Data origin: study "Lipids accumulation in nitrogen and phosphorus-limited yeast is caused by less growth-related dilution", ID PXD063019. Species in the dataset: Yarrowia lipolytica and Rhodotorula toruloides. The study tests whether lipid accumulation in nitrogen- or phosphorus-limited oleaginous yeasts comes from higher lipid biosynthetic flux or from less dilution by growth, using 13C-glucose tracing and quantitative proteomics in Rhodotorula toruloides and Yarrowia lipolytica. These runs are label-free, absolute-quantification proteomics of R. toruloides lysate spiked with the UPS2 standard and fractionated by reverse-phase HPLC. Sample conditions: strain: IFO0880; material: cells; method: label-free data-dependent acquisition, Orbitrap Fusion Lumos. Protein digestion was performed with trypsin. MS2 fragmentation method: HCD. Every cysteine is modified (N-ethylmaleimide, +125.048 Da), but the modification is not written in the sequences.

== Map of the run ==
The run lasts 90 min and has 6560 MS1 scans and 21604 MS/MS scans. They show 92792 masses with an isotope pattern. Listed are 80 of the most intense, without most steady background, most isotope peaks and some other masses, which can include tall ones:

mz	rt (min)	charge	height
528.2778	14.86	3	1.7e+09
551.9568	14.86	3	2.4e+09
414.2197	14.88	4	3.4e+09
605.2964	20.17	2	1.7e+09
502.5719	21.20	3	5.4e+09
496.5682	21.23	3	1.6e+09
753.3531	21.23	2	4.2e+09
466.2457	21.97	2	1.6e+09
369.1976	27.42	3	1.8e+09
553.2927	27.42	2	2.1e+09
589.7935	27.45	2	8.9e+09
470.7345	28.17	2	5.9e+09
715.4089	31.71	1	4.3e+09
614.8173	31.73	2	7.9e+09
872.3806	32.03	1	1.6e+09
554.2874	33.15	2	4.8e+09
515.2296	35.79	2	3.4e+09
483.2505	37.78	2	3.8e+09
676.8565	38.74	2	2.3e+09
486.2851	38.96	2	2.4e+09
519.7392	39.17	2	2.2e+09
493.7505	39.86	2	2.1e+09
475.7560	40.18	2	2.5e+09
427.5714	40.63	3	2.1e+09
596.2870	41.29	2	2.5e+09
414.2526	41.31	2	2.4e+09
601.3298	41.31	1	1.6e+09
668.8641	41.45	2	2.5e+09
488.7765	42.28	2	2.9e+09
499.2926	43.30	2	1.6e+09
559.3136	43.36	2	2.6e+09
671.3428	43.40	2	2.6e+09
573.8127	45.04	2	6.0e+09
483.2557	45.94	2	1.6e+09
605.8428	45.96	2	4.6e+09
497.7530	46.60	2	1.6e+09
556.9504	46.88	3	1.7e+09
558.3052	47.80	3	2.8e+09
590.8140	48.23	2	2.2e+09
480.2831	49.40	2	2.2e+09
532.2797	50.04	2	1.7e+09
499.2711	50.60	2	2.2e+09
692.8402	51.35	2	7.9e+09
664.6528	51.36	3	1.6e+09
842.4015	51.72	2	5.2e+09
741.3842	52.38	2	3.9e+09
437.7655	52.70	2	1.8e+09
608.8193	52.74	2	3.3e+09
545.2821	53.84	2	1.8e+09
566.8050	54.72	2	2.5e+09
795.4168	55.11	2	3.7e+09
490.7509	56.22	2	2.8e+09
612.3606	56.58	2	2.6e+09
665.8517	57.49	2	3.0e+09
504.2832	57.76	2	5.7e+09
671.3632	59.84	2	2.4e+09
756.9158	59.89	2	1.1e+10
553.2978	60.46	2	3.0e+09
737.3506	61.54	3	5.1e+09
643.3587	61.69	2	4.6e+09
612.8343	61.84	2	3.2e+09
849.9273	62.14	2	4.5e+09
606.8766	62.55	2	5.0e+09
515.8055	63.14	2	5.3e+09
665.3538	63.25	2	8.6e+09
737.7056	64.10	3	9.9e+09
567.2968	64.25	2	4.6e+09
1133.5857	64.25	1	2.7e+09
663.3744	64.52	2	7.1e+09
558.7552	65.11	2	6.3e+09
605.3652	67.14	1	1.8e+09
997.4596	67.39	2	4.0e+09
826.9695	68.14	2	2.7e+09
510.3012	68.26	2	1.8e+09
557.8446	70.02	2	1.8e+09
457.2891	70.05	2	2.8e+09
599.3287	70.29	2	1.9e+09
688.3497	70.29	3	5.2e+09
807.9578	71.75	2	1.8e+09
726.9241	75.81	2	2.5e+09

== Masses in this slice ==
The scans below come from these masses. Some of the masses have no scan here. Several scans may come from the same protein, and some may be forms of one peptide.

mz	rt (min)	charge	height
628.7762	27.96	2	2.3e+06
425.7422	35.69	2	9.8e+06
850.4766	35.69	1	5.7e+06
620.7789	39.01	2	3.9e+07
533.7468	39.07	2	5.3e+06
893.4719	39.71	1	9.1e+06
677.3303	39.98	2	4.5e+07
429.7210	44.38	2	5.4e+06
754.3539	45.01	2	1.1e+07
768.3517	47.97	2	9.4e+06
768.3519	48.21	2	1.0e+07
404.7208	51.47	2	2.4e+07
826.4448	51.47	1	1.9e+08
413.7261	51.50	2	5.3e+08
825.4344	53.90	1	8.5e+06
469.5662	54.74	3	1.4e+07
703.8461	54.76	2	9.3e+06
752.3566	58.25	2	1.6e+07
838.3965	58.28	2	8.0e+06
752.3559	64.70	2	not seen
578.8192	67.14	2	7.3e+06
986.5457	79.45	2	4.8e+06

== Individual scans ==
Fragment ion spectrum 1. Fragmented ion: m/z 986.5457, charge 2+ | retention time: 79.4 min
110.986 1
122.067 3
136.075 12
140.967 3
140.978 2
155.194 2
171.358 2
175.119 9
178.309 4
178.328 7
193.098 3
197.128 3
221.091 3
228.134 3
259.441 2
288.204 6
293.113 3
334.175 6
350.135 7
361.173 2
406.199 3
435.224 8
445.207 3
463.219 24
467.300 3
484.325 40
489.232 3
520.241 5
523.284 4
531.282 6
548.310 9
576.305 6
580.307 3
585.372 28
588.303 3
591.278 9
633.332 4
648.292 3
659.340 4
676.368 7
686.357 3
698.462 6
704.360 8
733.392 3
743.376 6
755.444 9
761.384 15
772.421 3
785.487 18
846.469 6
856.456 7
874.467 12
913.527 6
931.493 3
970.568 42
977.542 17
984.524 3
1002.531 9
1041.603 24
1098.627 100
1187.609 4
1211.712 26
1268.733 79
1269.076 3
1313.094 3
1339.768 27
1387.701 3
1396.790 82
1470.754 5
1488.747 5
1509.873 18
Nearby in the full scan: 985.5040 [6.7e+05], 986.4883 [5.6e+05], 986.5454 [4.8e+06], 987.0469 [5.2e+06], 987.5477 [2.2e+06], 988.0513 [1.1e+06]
Candidate sequences:
#1 LGYELGAGLGAGQSITPVLR: near certain, 99%
Annotation: 136.075 is immonium Y, 175.119 is y_1, 193.098 is GY-CO internal, 197.128 is PV internal, 221.091 is GY internal, 228.134 is GLG internal, 288.204 is y_2, 293.113 is YE internal, 334.175 is b_3, 350.135 is GYE internal, 406.199 is YEL internal, 435.224 is a_4, 445.207 is b_4-H2O, 463.219 is b_4, 467.300 is y_4-NH3, 484.325 is y_4, 548.310 is a_5, 576.305 is b_5, 585.372 is y_5, 633.332 is b_6, 676.368 is a_7, 686.357 is b_7-H2O, 698.462 is y_6, 704.360 is b_7, 733.392 is a_8, 743.376 is b_8-H2O, 755.444 is y_16++, 761.384 is b_8, 785.487 is y_7, 846.469 is a_9, 856.456 is b_9-H2O, 874.467 is b_9, 931.493 is b_10, 970.568 is y_9, 977.542 is precursor-H2O++, 984.524 is b_11-H2O, 1002.531 is b_11, 1041.603 is y_10, 1098.627 is y_11, 1187.609 is b_13, 1211.712 is y_12, 1268.733 is y_13, 1339.768 is y_14, 1396.790 is y_15, 1470.754 is b_16-H2O, 1509.873 is y_16

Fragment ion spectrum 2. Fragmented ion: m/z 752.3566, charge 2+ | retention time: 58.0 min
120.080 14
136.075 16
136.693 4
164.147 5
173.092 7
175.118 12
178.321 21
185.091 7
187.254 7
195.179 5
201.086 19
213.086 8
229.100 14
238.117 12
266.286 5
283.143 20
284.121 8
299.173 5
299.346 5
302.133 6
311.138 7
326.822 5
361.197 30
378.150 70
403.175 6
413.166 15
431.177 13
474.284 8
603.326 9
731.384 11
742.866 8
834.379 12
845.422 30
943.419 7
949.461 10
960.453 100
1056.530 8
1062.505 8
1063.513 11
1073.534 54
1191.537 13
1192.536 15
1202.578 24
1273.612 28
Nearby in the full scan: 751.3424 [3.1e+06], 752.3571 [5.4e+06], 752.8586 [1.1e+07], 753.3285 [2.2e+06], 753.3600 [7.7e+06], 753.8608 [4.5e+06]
Candidate sequences:
#1 ETAEIDNQEIWR: near certain, 99%
Annotation: 173.092 is TA internal, 175.118 is y_1, 201.086 is AE internal, 213.086 is b_2-H2O, 284.121 is b_3-H2O, 302.133 is b_3, 361.197 is y_2, 413.166 is b_4-H2O, 431.177 is b_4, 474.284 is y_3, 603.326 is y_4, 731.384 is y_5, 845.422 is y_6, 943.419 is y_7-NH3, 960.453 is y_7, 1073.534 is y_8, 1202.578 is y_9, 1273.612 is y_10

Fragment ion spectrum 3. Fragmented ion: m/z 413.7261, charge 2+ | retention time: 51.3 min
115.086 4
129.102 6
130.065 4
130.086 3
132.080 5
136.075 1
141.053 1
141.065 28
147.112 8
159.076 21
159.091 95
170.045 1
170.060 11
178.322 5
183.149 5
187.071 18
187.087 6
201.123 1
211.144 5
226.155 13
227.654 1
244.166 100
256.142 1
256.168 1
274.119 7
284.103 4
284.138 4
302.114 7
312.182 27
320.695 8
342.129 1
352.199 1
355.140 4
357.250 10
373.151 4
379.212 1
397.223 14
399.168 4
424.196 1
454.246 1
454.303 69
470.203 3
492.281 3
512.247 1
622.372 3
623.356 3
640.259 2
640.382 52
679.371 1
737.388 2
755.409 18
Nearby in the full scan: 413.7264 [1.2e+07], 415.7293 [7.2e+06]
Candidate sequences:
#1 ADWPLPK: near certain, 99%
Annotation: 129.102 is y_1-H2O, 130.086 is y_1-NH3, 147.112 is y_1, 159.076 is a_2, 159.091 is immonium W, 183.149 is PL-CO internal, 187.071 is b_2, 211.144 is PL internal, 226.155 is y_2-H2O, 227.654 is y_4++, 244.166 is y_2, 274.119 is DW-CO internal, 284.138 is WP internal, 302.114 is DW internal, 312.182 is y_5-NH3++, 320.695 is y_5++, 355.140 is b_3-H2O, 357.250 is y_3, 373.151 is b_3, 397.223 is WPL internal, 399.168 is DWP internal, 454.303 is y_4, 470.203 is b_4, 512.247 is DWPL internal, 623.356 is y_5-NH3, 640.382 is y_5, 755.409 is y_6

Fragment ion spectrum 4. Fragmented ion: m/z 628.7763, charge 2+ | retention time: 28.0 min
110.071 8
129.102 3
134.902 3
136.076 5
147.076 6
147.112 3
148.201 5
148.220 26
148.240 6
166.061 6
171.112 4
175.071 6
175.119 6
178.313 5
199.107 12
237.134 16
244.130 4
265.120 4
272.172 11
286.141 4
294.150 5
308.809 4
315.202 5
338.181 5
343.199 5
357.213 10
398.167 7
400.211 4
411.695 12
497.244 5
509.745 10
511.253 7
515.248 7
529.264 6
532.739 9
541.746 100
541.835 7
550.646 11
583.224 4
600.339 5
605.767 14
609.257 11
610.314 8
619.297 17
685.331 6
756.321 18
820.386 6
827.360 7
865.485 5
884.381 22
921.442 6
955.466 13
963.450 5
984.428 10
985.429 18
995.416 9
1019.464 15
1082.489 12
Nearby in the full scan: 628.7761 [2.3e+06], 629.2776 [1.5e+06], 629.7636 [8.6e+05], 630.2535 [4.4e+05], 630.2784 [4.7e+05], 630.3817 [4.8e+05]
Candidate sequences:
#1 SSPTGAFGEEM[+15.9949]K: near certain, 99%
Annotation: 129.102 is y_1-H2O, 147.076 is a_2, 147.112 is y_1, 175.071 is b_2, 244.130 is a_3, 286.141 is SPT internal, 294.150 is y_2, 509.745 is y_10-CH4SO++, 532.739 is y_10-H2O++, 541.746 is y_10++, 609.257 is y_5, 756.321 is y_6, 820.386 is y_8-CH4SO, 827.360 is y_7, 884.381 is y_8, 985.429 is y_9, 1082.489 is y_10

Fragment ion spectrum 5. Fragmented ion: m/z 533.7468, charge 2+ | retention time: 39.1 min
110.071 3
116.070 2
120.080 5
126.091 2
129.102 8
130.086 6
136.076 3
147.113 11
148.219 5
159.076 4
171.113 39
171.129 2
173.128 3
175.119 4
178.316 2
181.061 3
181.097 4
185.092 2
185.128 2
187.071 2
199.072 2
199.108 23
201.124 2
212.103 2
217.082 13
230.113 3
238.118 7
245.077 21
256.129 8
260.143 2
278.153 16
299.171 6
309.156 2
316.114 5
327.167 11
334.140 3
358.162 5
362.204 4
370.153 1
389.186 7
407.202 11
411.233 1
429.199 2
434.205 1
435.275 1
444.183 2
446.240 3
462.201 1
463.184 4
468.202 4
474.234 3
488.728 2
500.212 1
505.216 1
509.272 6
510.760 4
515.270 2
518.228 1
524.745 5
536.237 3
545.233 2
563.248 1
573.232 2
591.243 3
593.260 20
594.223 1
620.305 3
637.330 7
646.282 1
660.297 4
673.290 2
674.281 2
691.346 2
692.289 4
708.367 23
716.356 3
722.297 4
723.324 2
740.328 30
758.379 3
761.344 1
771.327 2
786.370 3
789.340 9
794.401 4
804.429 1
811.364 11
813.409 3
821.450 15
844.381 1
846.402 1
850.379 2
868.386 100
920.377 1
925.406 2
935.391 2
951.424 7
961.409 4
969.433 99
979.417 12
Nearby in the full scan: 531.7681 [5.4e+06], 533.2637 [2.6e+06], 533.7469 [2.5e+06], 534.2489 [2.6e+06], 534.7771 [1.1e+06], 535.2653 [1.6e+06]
Candidate sequences:
#1 PTGAFGEEMK: near certain, 99%
Annotation: 120.080 is immonium F, 129.102 is y_1-H2O, 130.086 is y_1-NH3, 147.113 is y_1, 159.076 is TG internal, 171.113 is a_2, 181.097 is b_2-H2O, 187.071 is GE internal, 199.108 is b_2, 212.103 is TGA-H2O internal, 230.113 is TGA internal, 238.118 is b_3-H2O, 256.129 is b_3, 260.143 is y_2-H2O, 278.153 is y_2, 299.171 is a_4, 309.156 is b_4-H2O, 316.114 is GEE internal, 327.167 is b_4, 334.140 is FGE internal, 389.186 is y_3-H2O, 446.240 is a_5, 463.184 is FGEE internal, 474.234 is b_5, 518.228 is y_4-H2O, 524.745 is precursor-H2O++, 536.237 is y_4, 593.260 is y_5, 660.297 is b_7, 740.328 is y_6, 761.344 is a_8, 771.327 is b_8-H2O, 789.340 is b_8, 811.364 is y_7, 850.379 is y_8-H2O, 868.386 is y_8, 920.377 is b_9, 951.424 is y_9-H2O, 969.433 is y_9

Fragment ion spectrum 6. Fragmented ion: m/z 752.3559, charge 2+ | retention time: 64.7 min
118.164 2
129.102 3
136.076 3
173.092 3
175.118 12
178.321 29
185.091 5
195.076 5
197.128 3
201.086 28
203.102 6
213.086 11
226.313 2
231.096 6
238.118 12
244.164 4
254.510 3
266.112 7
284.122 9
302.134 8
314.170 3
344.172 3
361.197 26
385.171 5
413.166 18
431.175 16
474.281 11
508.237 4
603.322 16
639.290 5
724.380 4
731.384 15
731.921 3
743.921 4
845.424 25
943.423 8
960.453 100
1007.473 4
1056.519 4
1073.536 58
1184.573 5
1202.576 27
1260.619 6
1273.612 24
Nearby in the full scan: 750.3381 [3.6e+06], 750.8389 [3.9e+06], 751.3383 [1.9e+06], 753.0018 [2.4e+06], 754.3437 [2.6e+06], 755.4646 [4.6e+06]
Same precursor as scan 2, but 7 min later. Recurring here: that scan's y_3, y_4, y_5, y_6, y_7, y_8, y_9 and y_10.
Candidate sequences:
#1 ETAEIDNQEIWR: near certain, 99%
Annotation: 173.092 is TA internal, 175.118 is y_1, 201.086 is AE internal, 203.102 is a_2, 213.086 is b_2-H2O, 231.096 is b_2, 284.122 is b_3-H2O, 302.134 is b_3, 314.170 is AEI internal, 344.172 is y_2-NH3, 361.197 is y_2, 413.166 is b_4-H2O, 431.175 is b_4, 474.281 is y_3, 603.322 is y_4, 731.384 is y_5, 845.424 is y_6, 943.423 is y_7-NH3, 960.453 is y_7, 1073.536 is y_8, 1184.573 is y_9-H2O, 1202.576 is y_9, 1273.612 is y_10

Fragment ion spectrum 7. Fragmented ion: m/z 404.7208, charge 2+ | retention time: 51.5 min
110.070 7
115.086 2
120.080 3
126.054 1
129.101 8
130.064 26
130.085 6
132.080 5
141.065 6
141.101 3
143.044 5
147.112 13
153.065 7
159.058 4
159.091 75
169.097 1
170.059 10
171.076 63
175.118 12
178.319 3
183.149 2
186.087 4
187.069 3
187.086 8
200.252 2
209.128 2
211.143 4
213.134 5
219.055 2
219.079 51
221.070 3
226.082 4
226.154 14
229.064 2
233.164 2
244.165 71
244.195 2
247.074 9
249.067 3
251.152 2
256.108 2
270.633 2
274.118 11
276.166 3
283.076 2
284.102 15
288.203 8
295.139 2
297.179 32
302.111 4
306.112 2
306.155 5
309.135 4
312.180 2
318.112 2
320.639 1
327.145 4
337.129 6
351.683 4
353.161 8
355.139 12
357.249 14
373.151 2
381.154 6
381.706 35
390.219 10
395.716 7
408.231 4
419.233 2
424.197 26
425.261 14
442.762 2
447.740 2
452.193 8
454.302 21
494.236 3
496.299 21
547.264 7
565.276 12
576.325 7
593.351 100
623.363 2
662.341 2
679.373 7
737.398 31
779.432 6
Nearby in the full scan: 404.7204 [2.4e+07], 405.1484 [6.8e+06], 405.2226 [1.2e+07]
Relative to scan 3, this peptide measures about 18.01 Da lighter. The peaks in common include scan 3's y_1, y_2, y_3 and y_4. Shifted by that mass: that scan's b_3 to 355.139, b_4 to 452.193, y_6 to 737.398.
Candidate sequences:
#1 AD[-18.0106]WPLPK: very likely, 85%
Annotation: 129.101 is y_1-H2O, 130.085 is y_1-NH3, 141.065 is a_2, 147.112 is y_1, 159.091 is immonium W, 226.154 is y_2-H2O, 244.165 is y_2, 312.180 is y_5-NH3++, 327.145 is a_3, 337.129 is b_3-H2O, 355.139 is b_3, 357.249 is y_3, 381.154 is D[-18.0106]WP internal, 395.716 is precursor-H2O++, 424.197 is a_4, 452.193 is b_4, 454.302 is y_4, 494.236 is D[-18.0106]WPL internal, 547.264 is b_5-H2O, 565.276 is b_5, 737.398 is y_6

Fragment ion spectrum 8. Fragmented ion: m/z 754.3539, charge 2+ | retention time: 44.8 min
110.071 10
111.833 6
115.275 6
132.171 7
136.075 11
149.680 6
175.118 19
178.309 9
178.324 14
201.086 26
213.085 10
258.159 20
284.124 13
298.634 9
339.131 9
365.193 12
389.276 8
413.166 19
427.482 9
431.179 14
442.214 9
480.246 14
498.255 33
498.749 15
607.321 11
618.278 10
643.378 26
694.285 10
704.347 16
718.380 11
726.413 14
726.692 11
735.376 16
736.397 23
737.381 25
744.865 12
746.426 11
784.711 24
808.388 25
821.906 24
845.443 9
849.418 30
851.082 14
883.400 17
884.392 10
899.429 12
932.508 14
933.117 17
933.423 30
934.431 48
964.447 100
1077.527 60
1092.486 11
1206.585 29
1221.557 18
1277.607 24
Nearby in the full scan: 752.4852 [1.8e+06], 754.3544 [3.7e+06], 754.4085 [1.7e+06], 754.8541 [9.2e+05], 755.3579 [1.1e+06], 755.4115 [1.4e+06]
Compared with scan 2, the neutral mass is about 3.99 Da heavier. The peaks in common include scan 2's b_4 and y_1. Moved by the same mass: that scan's y_2 to 365.193, y_4 to 607.321, y_5 to 735.376, y_6 to 849.418, y_7 to 964.447.
Candidate sequences:
#1 ETAEIDNQEIW[+3.9949]R: very likely, 90%
Annotation: 175.118 is y_1, 213.085 is b_2-H2O, 284.124 is b_3-H2O, 365.193 is y_2, 413.166 is b_4-H2O, 431.179 is b_4, 607.321 is y_4, 735.376 is y_5, 849.418 is y_6, 964.447 is y_7, 1077.527 is y_8, 1206.585 is y_9, 1277.607 is y_10

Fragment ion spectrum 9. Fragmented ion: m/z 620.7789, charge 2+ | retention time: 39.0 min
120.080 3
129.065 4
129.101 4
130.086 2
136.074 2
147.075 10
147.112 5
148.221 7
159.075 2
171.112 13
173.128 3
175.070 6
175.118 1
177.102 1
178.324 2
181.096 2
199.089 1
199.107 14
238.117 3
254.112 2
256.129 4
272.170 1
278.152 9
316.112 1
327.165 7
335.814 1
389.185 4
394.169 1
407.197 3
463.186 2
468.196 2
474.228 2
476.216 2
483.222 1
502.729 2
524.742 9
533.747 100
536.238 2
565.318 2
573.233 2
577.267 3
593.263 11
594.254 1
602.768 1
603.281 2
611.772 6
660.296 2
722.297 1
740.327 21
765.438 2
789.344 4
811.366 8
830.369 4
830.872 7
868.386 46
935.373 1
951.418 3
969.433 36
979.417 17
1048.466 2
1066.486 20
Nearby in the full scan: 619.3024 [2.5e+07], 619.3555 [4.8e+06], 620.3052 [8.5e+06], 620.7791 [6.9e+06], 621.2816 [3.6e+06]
Compared with scan 4, the neutral mass is about 15.99 Da lighter. Shared peaks include that scan's b_2 and y_1. Shifted by that mass: that scan's y_2 to 278.152, y_5 to 593.263, y_6 to 740.327, y_7 to 811.366, y_8 to 868.386.
Candidate sequences:
#1 SSPTGAFGEEMK: near certain, 99%
Annotation: 120.080 is immonium F, 129.065 is GA internal, 129.101 is y_1-H2O, 130.086 is y_1-NH3, 147.075 is a_2, 147.112 is y_1, 159.075 is TG internal, 171.112 is PT-CO internal, 175.070 is b_2, 181.096 is PT-H2O internal, 199.107 is PT internal, 238.117 is PTG-H2O internal, 254.112 is b_3-H2O, 256.129 is PTG internal, 278.152 is y_2, 316.112 is GEE internal, 327.165 is PTGA internal, 389.185 is y_3-H2O, 407.197 is y_3, 476.216 is y_9-H2O++, 483.222 is b_6-H2O, 524.742 is y_10-H2O++, 533.747 is y_10++, 536.238 is y_4, 577.267 is y_11++, 593.263 is y_5, 611.772 is precursor-H2O++, 740.327 is y_6, 811.366 is y_7, 868.386 is y_8, 951.418 is y_9-H2O, 969.433 is y_9, 1048.466 is y_10-H2O, 1066.486 is y_10

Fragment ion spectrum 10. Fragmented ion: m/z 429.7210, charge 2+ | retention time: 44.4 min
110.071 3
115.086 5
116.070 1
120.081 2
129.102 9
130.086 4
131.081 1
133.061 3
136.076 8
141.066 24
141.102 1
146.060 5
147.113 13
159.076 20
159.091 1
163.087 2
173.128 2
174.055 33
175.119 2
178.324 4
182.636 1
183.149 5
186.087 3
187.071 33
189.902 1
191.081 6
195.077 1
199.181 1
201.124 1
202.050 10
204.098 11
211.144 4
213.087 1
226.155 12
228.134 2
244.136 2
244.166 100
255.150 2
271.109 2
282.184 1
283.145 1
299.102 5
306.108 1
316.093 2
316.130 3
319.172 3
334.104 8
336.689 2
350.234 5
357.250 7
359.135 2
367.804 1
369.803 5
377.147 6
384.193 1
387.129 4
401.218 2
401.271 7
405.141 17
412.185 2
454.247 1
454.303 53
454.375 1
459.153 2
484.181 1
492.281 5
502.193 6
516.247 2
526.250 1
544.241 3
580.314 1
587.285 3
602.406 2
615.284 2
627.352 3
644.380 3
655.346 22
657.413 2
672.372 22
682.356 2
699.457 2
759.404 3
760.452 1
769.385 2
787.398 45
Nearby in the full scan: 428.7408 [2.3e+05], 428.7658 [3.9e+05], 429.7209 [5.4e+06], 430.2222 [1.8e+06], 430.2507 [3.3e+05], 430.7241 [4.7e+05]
Compared with scan 3, this peptide measures about 31.99 Da heavier. Recurring here: that scan's b_2, y_1, y_2, y_3 and y_4. Moved by the same mass, divided by the ion's charge: scan 3's b_3 to 405.141, b_4 to 502.193, y_5 to 672.372, y_5++ to 336.689, y_6 to 787.398.
Candidate sequences:
#1 ADW[+31.9898]PLPK: very likely, 90%
Annotation: 129.102 is y_1-H2O, 130.086 is y_1-NH3, 147.113 is y_1, 159.076 is a_2, 159.091 is immonium W, 183.149 is PL-CO internal, 187.071 is b_2, 211.144 is PL internal, 226.155 is y_2-H2O, 244.166 is y_2, 306.108 is DW[+31.9898]-CO internal, 316.130 is W[+31.9898]P internal, 334.104 is DW[+31.9898] internal, 336.689 is y_5++, 357.250 is y_3, 377.147 is a_3, 387.129 is b_3-H2O, 405.141 is b_3, 454.303 is y_4, 484.181 is b_4-H2O, 502.193 is b_4, 544.241 is DW[+31.9898]PL internal, 587.285 is a_5, 615.284 is b_5, 655.346 is y_5-NH3, 672.372 is y_5, 769.385 is y_6-H2O, 787.398 is y_6

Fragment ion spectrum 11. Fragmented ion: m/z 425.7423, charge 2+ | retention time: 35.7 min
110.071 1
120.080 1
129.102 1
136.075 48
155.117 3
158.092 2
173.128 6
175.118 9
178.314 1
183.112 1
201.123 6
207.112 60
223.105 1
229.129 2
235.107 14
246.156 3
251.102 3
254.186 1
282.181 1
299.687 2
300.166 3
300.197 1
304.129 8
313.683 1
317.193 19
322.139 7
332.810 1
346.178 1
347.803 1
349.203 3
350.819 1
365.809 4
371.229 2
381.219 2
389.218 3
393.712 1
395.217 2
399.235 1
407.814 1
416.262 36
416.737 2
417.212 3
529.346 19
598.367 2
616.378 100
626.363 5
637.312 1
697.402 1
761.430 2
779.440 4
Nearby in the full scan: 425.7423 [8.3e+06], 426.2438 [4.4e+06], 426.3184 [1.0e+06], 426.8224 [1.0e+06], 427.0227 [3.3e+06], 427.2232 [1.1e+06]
Candidate sequences:
#1 AYSLVAAR: near certain, 99%
Annotation: 136.075 is immonium Y, 158.092 is y_1-NH3, 173.128 is SL-CO internal, 175.118 is y_1, 183.112 is SL-H2O internal, 201.123 is SL internal, 207.112 is a_2, 223.105 is YS-CO internal, 229.129 is y_2-NH3, 235.107 is b_2, 246.156 is y_2, 251.102 is YS internal, 299.687 is y_6-H2O++, 300.166 is y_3-NH3, 304.129 is b_3-H2O, 317.193 is y_3, 322.139 is b_3, 371.229 is SLVA internal, 381.219 is y_7-H2O++, 399.235 is y_4-NH3, 416.262 is y_4, 416.737 is precursor-H2O++, 417.212 is b_4-H2O, 529.346 is y_5, 598.367 is y_6-H2O, 616.378 is y_6, 761.430 is y_7-H2O, 779.440 is y_7

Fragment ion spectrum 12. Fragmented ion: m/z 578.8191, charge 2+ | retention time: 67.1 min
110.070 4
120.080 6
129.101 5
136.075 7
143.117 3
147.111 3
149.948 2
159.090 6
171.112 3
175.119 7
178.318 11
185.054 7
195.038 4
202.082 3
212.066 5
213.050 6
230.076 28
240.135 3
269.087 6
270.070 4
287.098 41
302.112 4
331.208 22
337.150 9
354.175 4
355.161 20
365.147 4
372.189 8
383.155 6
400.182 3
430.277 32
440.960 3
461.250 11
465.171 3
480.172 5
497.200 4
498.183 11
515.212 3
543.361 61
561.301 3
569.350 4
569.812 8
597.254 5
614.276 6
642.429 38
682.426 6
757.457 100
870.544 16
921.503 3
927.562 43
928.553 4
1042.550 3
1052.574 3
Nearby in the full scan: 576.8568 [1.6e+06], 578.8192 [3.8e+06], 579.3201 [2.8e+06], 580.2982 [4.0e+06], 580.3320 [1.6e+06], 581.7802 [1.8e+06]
Candidate sequences:
#1 DNGLN[+0.9840]VIVGVR: near certain, 99%
Annotation: 143.117 is GL-CO internal, 171.112 is GL internal, 175.119 is y_1, 202.082 is a_2, 212.066 is b_2-H2O, 213.050 is b_2-NH3, 230.076 is b_2, 269.087 is b_3-H2O, 270.070 is b_3-NH3, 287.098 is b_3, 331.208 is y_3, 372.189 is a_4, 383.155 is b_4-NH3, 400.182 is b_4, 430.277 is y_4, 497.200 is b_5-H2O, 498.183 is b_5-NH3, 515.212 is b_5, 543.361 is y_5, 569.812 is precursor-H2O++, 597.254 is b_6-NH3, 614.276 is b_6, 642.429 is y_6, 757.457 is y_7, 870.544 is y_8, 927.562 is y_9

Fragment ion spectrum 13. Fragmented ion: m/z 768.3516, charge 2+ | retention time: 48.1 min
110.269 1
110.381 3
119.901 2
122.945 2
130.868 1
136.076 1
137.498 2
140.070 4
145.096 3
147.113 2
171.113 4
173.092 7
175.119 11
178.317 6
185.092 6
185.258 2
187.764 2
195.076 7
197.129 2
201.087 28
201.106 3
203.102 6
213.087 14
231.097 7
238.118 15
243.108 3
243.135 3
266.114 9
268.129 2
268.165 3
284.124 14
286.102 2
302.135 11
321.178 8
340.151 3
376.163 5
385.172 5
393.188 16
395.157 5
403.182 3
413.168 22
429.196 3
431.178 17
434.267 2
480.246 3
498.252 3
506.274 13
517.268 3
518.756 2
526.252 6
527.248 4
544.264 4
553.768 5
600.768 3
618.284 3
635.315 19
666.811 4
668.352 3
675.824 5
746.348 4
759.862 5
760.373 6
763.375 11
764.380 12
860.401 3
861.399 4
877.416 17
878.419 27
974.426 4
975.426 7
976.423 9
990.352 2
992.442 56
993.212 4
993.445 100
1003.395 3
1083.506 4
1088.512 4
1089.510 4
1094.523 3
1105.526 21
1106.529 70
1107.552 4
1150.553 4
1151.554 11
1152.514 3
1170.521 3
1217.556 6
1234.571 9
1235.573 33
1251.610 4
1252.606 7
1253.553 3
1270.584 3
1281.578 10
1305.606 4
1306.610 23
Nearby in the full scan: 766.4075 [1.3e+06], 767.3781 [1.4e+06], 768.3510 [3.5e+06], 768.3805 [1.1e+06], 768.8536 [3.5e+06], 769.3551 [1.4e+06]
Against scan 2, the neutral mass is about 31.99 Da heavier. Shared peaks include that scan's b_3, b_4 and y_1. Moved by the same mass: that scan's y_2 to 393.188, y_3 to 506.274, y_4 to 635.315, y_5 to 763.375, y_6 to 877.416.
Candidate sequences:
#1 ETAEIDNQEIW[+31.9898]R: very likely, 90%
Annotation: 175.119 is y_1, 203.102 is a_2, 213.087 is b_2-H2O, 231.097 is b_2, 284.124 is b_3-H2O, 302.135 is b_3, 376.163 is y_2-NH3, 393.188 is y_2, 403.182 is a_4, 413.168 is b_4-H2O, 429.196 is AEID internal, 431.178 is b_4, 506.274 is y_3, 526.252 is b_5-H2O, 544.264 is b_5, 618.284 is y_4-NH3, 635.315 is y_4, 746.348 is y_5-NH3, 763.375 is y_5, 877.416 is y_6, 974.426 is y_7-H2O, 992.442 is y_7, 1105.526 is y_8, 1234.571 is y_9, 1305.606 is y_10

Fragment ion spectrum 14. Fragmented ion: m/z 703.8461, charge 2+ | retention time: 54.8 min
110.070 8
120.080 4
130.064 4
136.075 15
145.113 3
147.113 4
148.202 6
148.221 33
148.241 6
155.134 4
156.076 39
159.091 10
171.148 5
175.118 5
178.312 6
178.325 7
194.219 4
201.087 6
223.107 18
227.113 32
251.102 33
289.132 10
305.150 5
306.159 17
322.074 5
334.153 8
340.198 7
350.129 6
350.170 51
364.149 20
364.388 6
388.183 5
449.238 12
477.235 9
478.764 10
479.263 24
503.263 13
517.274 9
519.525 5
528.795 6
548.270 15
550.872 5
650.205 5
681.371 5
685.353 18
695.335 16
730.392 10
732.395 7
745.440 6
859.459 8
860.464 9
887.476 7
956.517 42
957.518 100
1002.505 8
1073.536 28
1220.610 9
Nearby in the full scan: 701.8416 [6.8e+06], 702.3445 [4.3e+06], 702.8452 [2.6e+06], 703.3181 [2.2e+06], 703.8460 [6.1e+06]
Candidate sequences:
#1 WFADGAFTHVQK: very likely, 90%
Annotation: 110.070 is immonium H, 120.080 is immonium F, 147.113 is y_1, 159.091 is immonium W, 306.159 is a_2, 334.153 is b_2, 695.335 is precursor-NH3++, 887.476 is y_8, 1002.505 is y_9, 1073.536 is y_10, 1220.610 is y_11

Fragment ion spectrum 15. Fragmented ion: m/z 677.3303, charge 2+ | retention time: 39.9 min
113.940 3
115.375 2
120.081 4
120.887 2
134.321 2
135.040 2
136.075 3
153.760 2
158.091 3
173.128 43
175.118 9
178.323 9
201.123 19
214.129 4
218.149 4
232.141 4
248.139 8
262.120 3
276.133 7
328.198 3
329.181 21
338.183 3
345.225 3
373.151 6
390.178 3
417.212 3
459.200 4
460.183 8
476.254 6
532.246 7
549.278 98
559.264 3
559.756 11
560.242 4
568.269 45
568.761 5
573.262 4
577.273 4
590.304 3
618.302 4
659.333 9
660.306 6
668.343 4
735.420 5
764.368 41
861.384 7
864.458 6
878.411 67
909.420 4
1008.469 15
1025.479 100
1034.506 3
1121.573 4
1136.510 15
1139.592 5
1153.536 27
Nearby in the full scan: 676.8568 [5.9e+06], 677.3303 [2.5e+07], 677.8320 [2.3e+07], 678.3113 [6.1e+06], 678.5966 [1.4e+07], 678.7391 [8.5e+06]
Candidate sequences:
#1 SLQFNSQPNYR: near certain, 99%
Annotation: 120.081 is immonium F, 136.075 is immonium Y, 158.091 is y_1-NH3, 173.128 is a_2, 175.118 is y_1, 201.123 is b_2, 248.139 is QF-CO internal, 262.120 is FN internal, 276.133 is QF internal, 329.181 is b_3, 338.183 is y_2, 390.178 is QFN internal, 476.254 is b_4, 532.246 is y_4-NH3, 549.278 is y_4, 568.269 is y_9-H2O++, 568.761 is y_9-NH3++, 573.262 is b_5-NH3, 577.273 is y_9++, 660.306 is b_6-NH3, 764.368 is y_6, 861.384 is y_7-NH3, 878.411 is y_7, 1025.479 is y_8, 1136.510 is y_9-NH3, 1153.536 is y_9

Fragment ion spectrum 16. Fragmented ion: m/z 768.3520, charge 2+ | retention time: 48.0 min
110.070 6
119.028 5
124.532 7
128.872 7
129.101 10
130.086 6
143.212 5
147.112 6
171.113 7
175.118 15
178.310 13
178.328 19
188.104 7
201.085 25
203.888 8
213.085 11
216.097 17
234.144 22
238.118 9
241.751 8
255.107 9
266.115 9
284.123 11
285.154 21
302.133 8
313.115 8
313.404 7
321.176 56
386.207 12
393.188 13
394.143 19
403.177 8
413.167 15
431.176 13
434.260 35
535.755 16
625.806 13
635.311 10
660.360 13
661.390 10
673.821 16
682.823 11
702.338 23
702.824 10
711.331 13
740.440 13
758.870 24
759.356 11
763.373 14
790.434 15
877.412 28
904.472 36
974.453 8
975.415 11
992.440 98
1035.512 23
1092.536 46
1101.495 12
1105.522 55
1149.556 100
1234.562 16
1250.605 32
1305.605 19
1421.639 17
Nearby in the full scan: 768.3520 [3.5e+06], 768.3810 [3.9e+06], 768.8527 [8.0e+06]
Same precursor as scan 13 and at about the same time. The peaks in common include that scan's y_2, y_4, y_5, y_6, y_7, y_8, y_9 and y_10.
Candidate sequences:
#1 ETAEIDNQEIW[+31.9898]R: very likely, 90%
Annotation: 175.118 is y_1, 213.085 is b_2-H2O, 284.123 is b_3-H2O, 302.133 is b_3, 393.188 is y_2, 413.167 is b_4-H2O, 431.176 is b_4, 635.311 is y_4, 763.373 is y_5, 877.412 is y_6, 975.415 is y_7-NH3, 992.440 is y_7, 1105.522 is y_8, 1234.562 is y_9, 1305.605 is y_10

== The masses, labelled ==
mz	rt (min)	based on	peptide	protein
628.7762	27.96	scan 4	SSPTGAFGEEM[+15.9949]K	Nop domain-containing protein (A0A2S9ZZW9)
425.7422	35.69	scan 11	AYSLVAAR	Ketol-acid reductoisomerase, mitochondrial (A0A0K3C8D1)
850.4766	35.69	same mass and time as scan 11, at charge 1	AYSLVAAR	Ketol-acid reductoisomerase, mitochondrial (A0A0K3C8D1)
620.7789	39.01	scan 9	SSPTGAFGEEMK	Nop domain-containing protein (A0A2S9ZZW9)
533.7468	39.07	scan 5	PTGAFGEEMK	Nop domain-containing protein (A0A2S9ZZW9)
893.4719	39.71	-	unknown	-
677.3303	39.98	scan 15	SLQFNSQPNYR	Ketol-acid reductoisomerase, mitochondrial (A0A0K3C8D1)
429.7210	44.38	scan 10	ADW[+31.9898]PLPK	Ketol-acid reductoisomerase, mitochondrial (A0A0K3C8D1)
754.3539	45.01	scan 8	ETAEIDNQEIW[+3.9949]R	Ketol-acid reductoisomerase, mitochondrial (A0A0K3C8D1)
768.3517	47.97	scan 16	ETAEIDNQEIW[+31.9898]R	Ketol-acid reductoisomerase, mitochondrial (A0A0K3C8D1)
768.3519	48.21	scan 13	ETAEIDNQEIW[+31.9898]R	Ketol-acid reductoisomerase, mitochondrial (A0A0K3C8D1)
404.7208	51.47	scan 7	AD[-18.0106]WPLPK	Ketol-acid reductoisomerase, mitochondrial (A0A0K3C8D1)
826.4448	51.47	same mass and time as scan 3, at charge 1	ADWPLPK	Ketol-acid reductoisomerase, mitochondrial (A0A0K3C8D1)
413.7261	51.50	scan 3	ADWPLPK	Ketol-acid reductoisomerase, mitochondrial (A0A0K3C8D1)
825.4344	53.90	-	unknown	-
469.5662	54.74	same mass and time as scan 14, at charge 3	WFADGAFTHVQK	Nop domain-containing protein (A0A2S9ZZW9)
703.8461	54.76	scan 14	WFADGAFTHVQK	Nop domain-containing protein (A0A2S9ZZW9)
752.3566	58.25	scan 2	ETAEIDNQEIWR	Ketol-acid reductoisomerase, mitochondrial (A0A0K3C8D1)
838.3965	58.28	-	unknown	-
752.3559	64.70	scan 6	ETAEIDNQEIWR	Ketol-acid reductoisomerase, mitochondrial (A0A0K3C8D1)
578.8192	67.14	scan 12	DNGLN[+0.9840]VIVGVR	Ketol-acid reductoisomerase, mitochondrial (A0A0K3C8D1)
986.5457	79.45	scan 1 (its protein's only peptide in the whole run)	LGYELGAGLGAGQSITPVLR	BY PROTMAP: gi|472586790|gb|EMS24309.1| protein kinase Yak1 [Rhodosporidium toruloides NP11] gi|647398203|emb|CDR41875.1| RHTO0S06e07360g1_1 [Rhodosporidium toruloides] (A0A0K3CBZ9) (rests on one peptide)

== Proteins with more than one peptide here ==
- Scans 2, 3, 6, 7, 8, 10, 11, 12, 13, 15 and 16: 5 peptides of Ketol-acid reductoisomerase, mitochondrial (FGENESH: predicted gene_1.723, A0A0K3C8D1). These scans cover residues 24-31, 60-66, 94-104, 351-361 and 367-378 of its 393 residues.
- Scans 4, 5, 9 and 14: 3 peptides of Nop domain-containing protein (AAT19DRAFT_10163, A0A2S9ZZW9). These scans cover residues 358-369 and 520-531 of its 544 residues.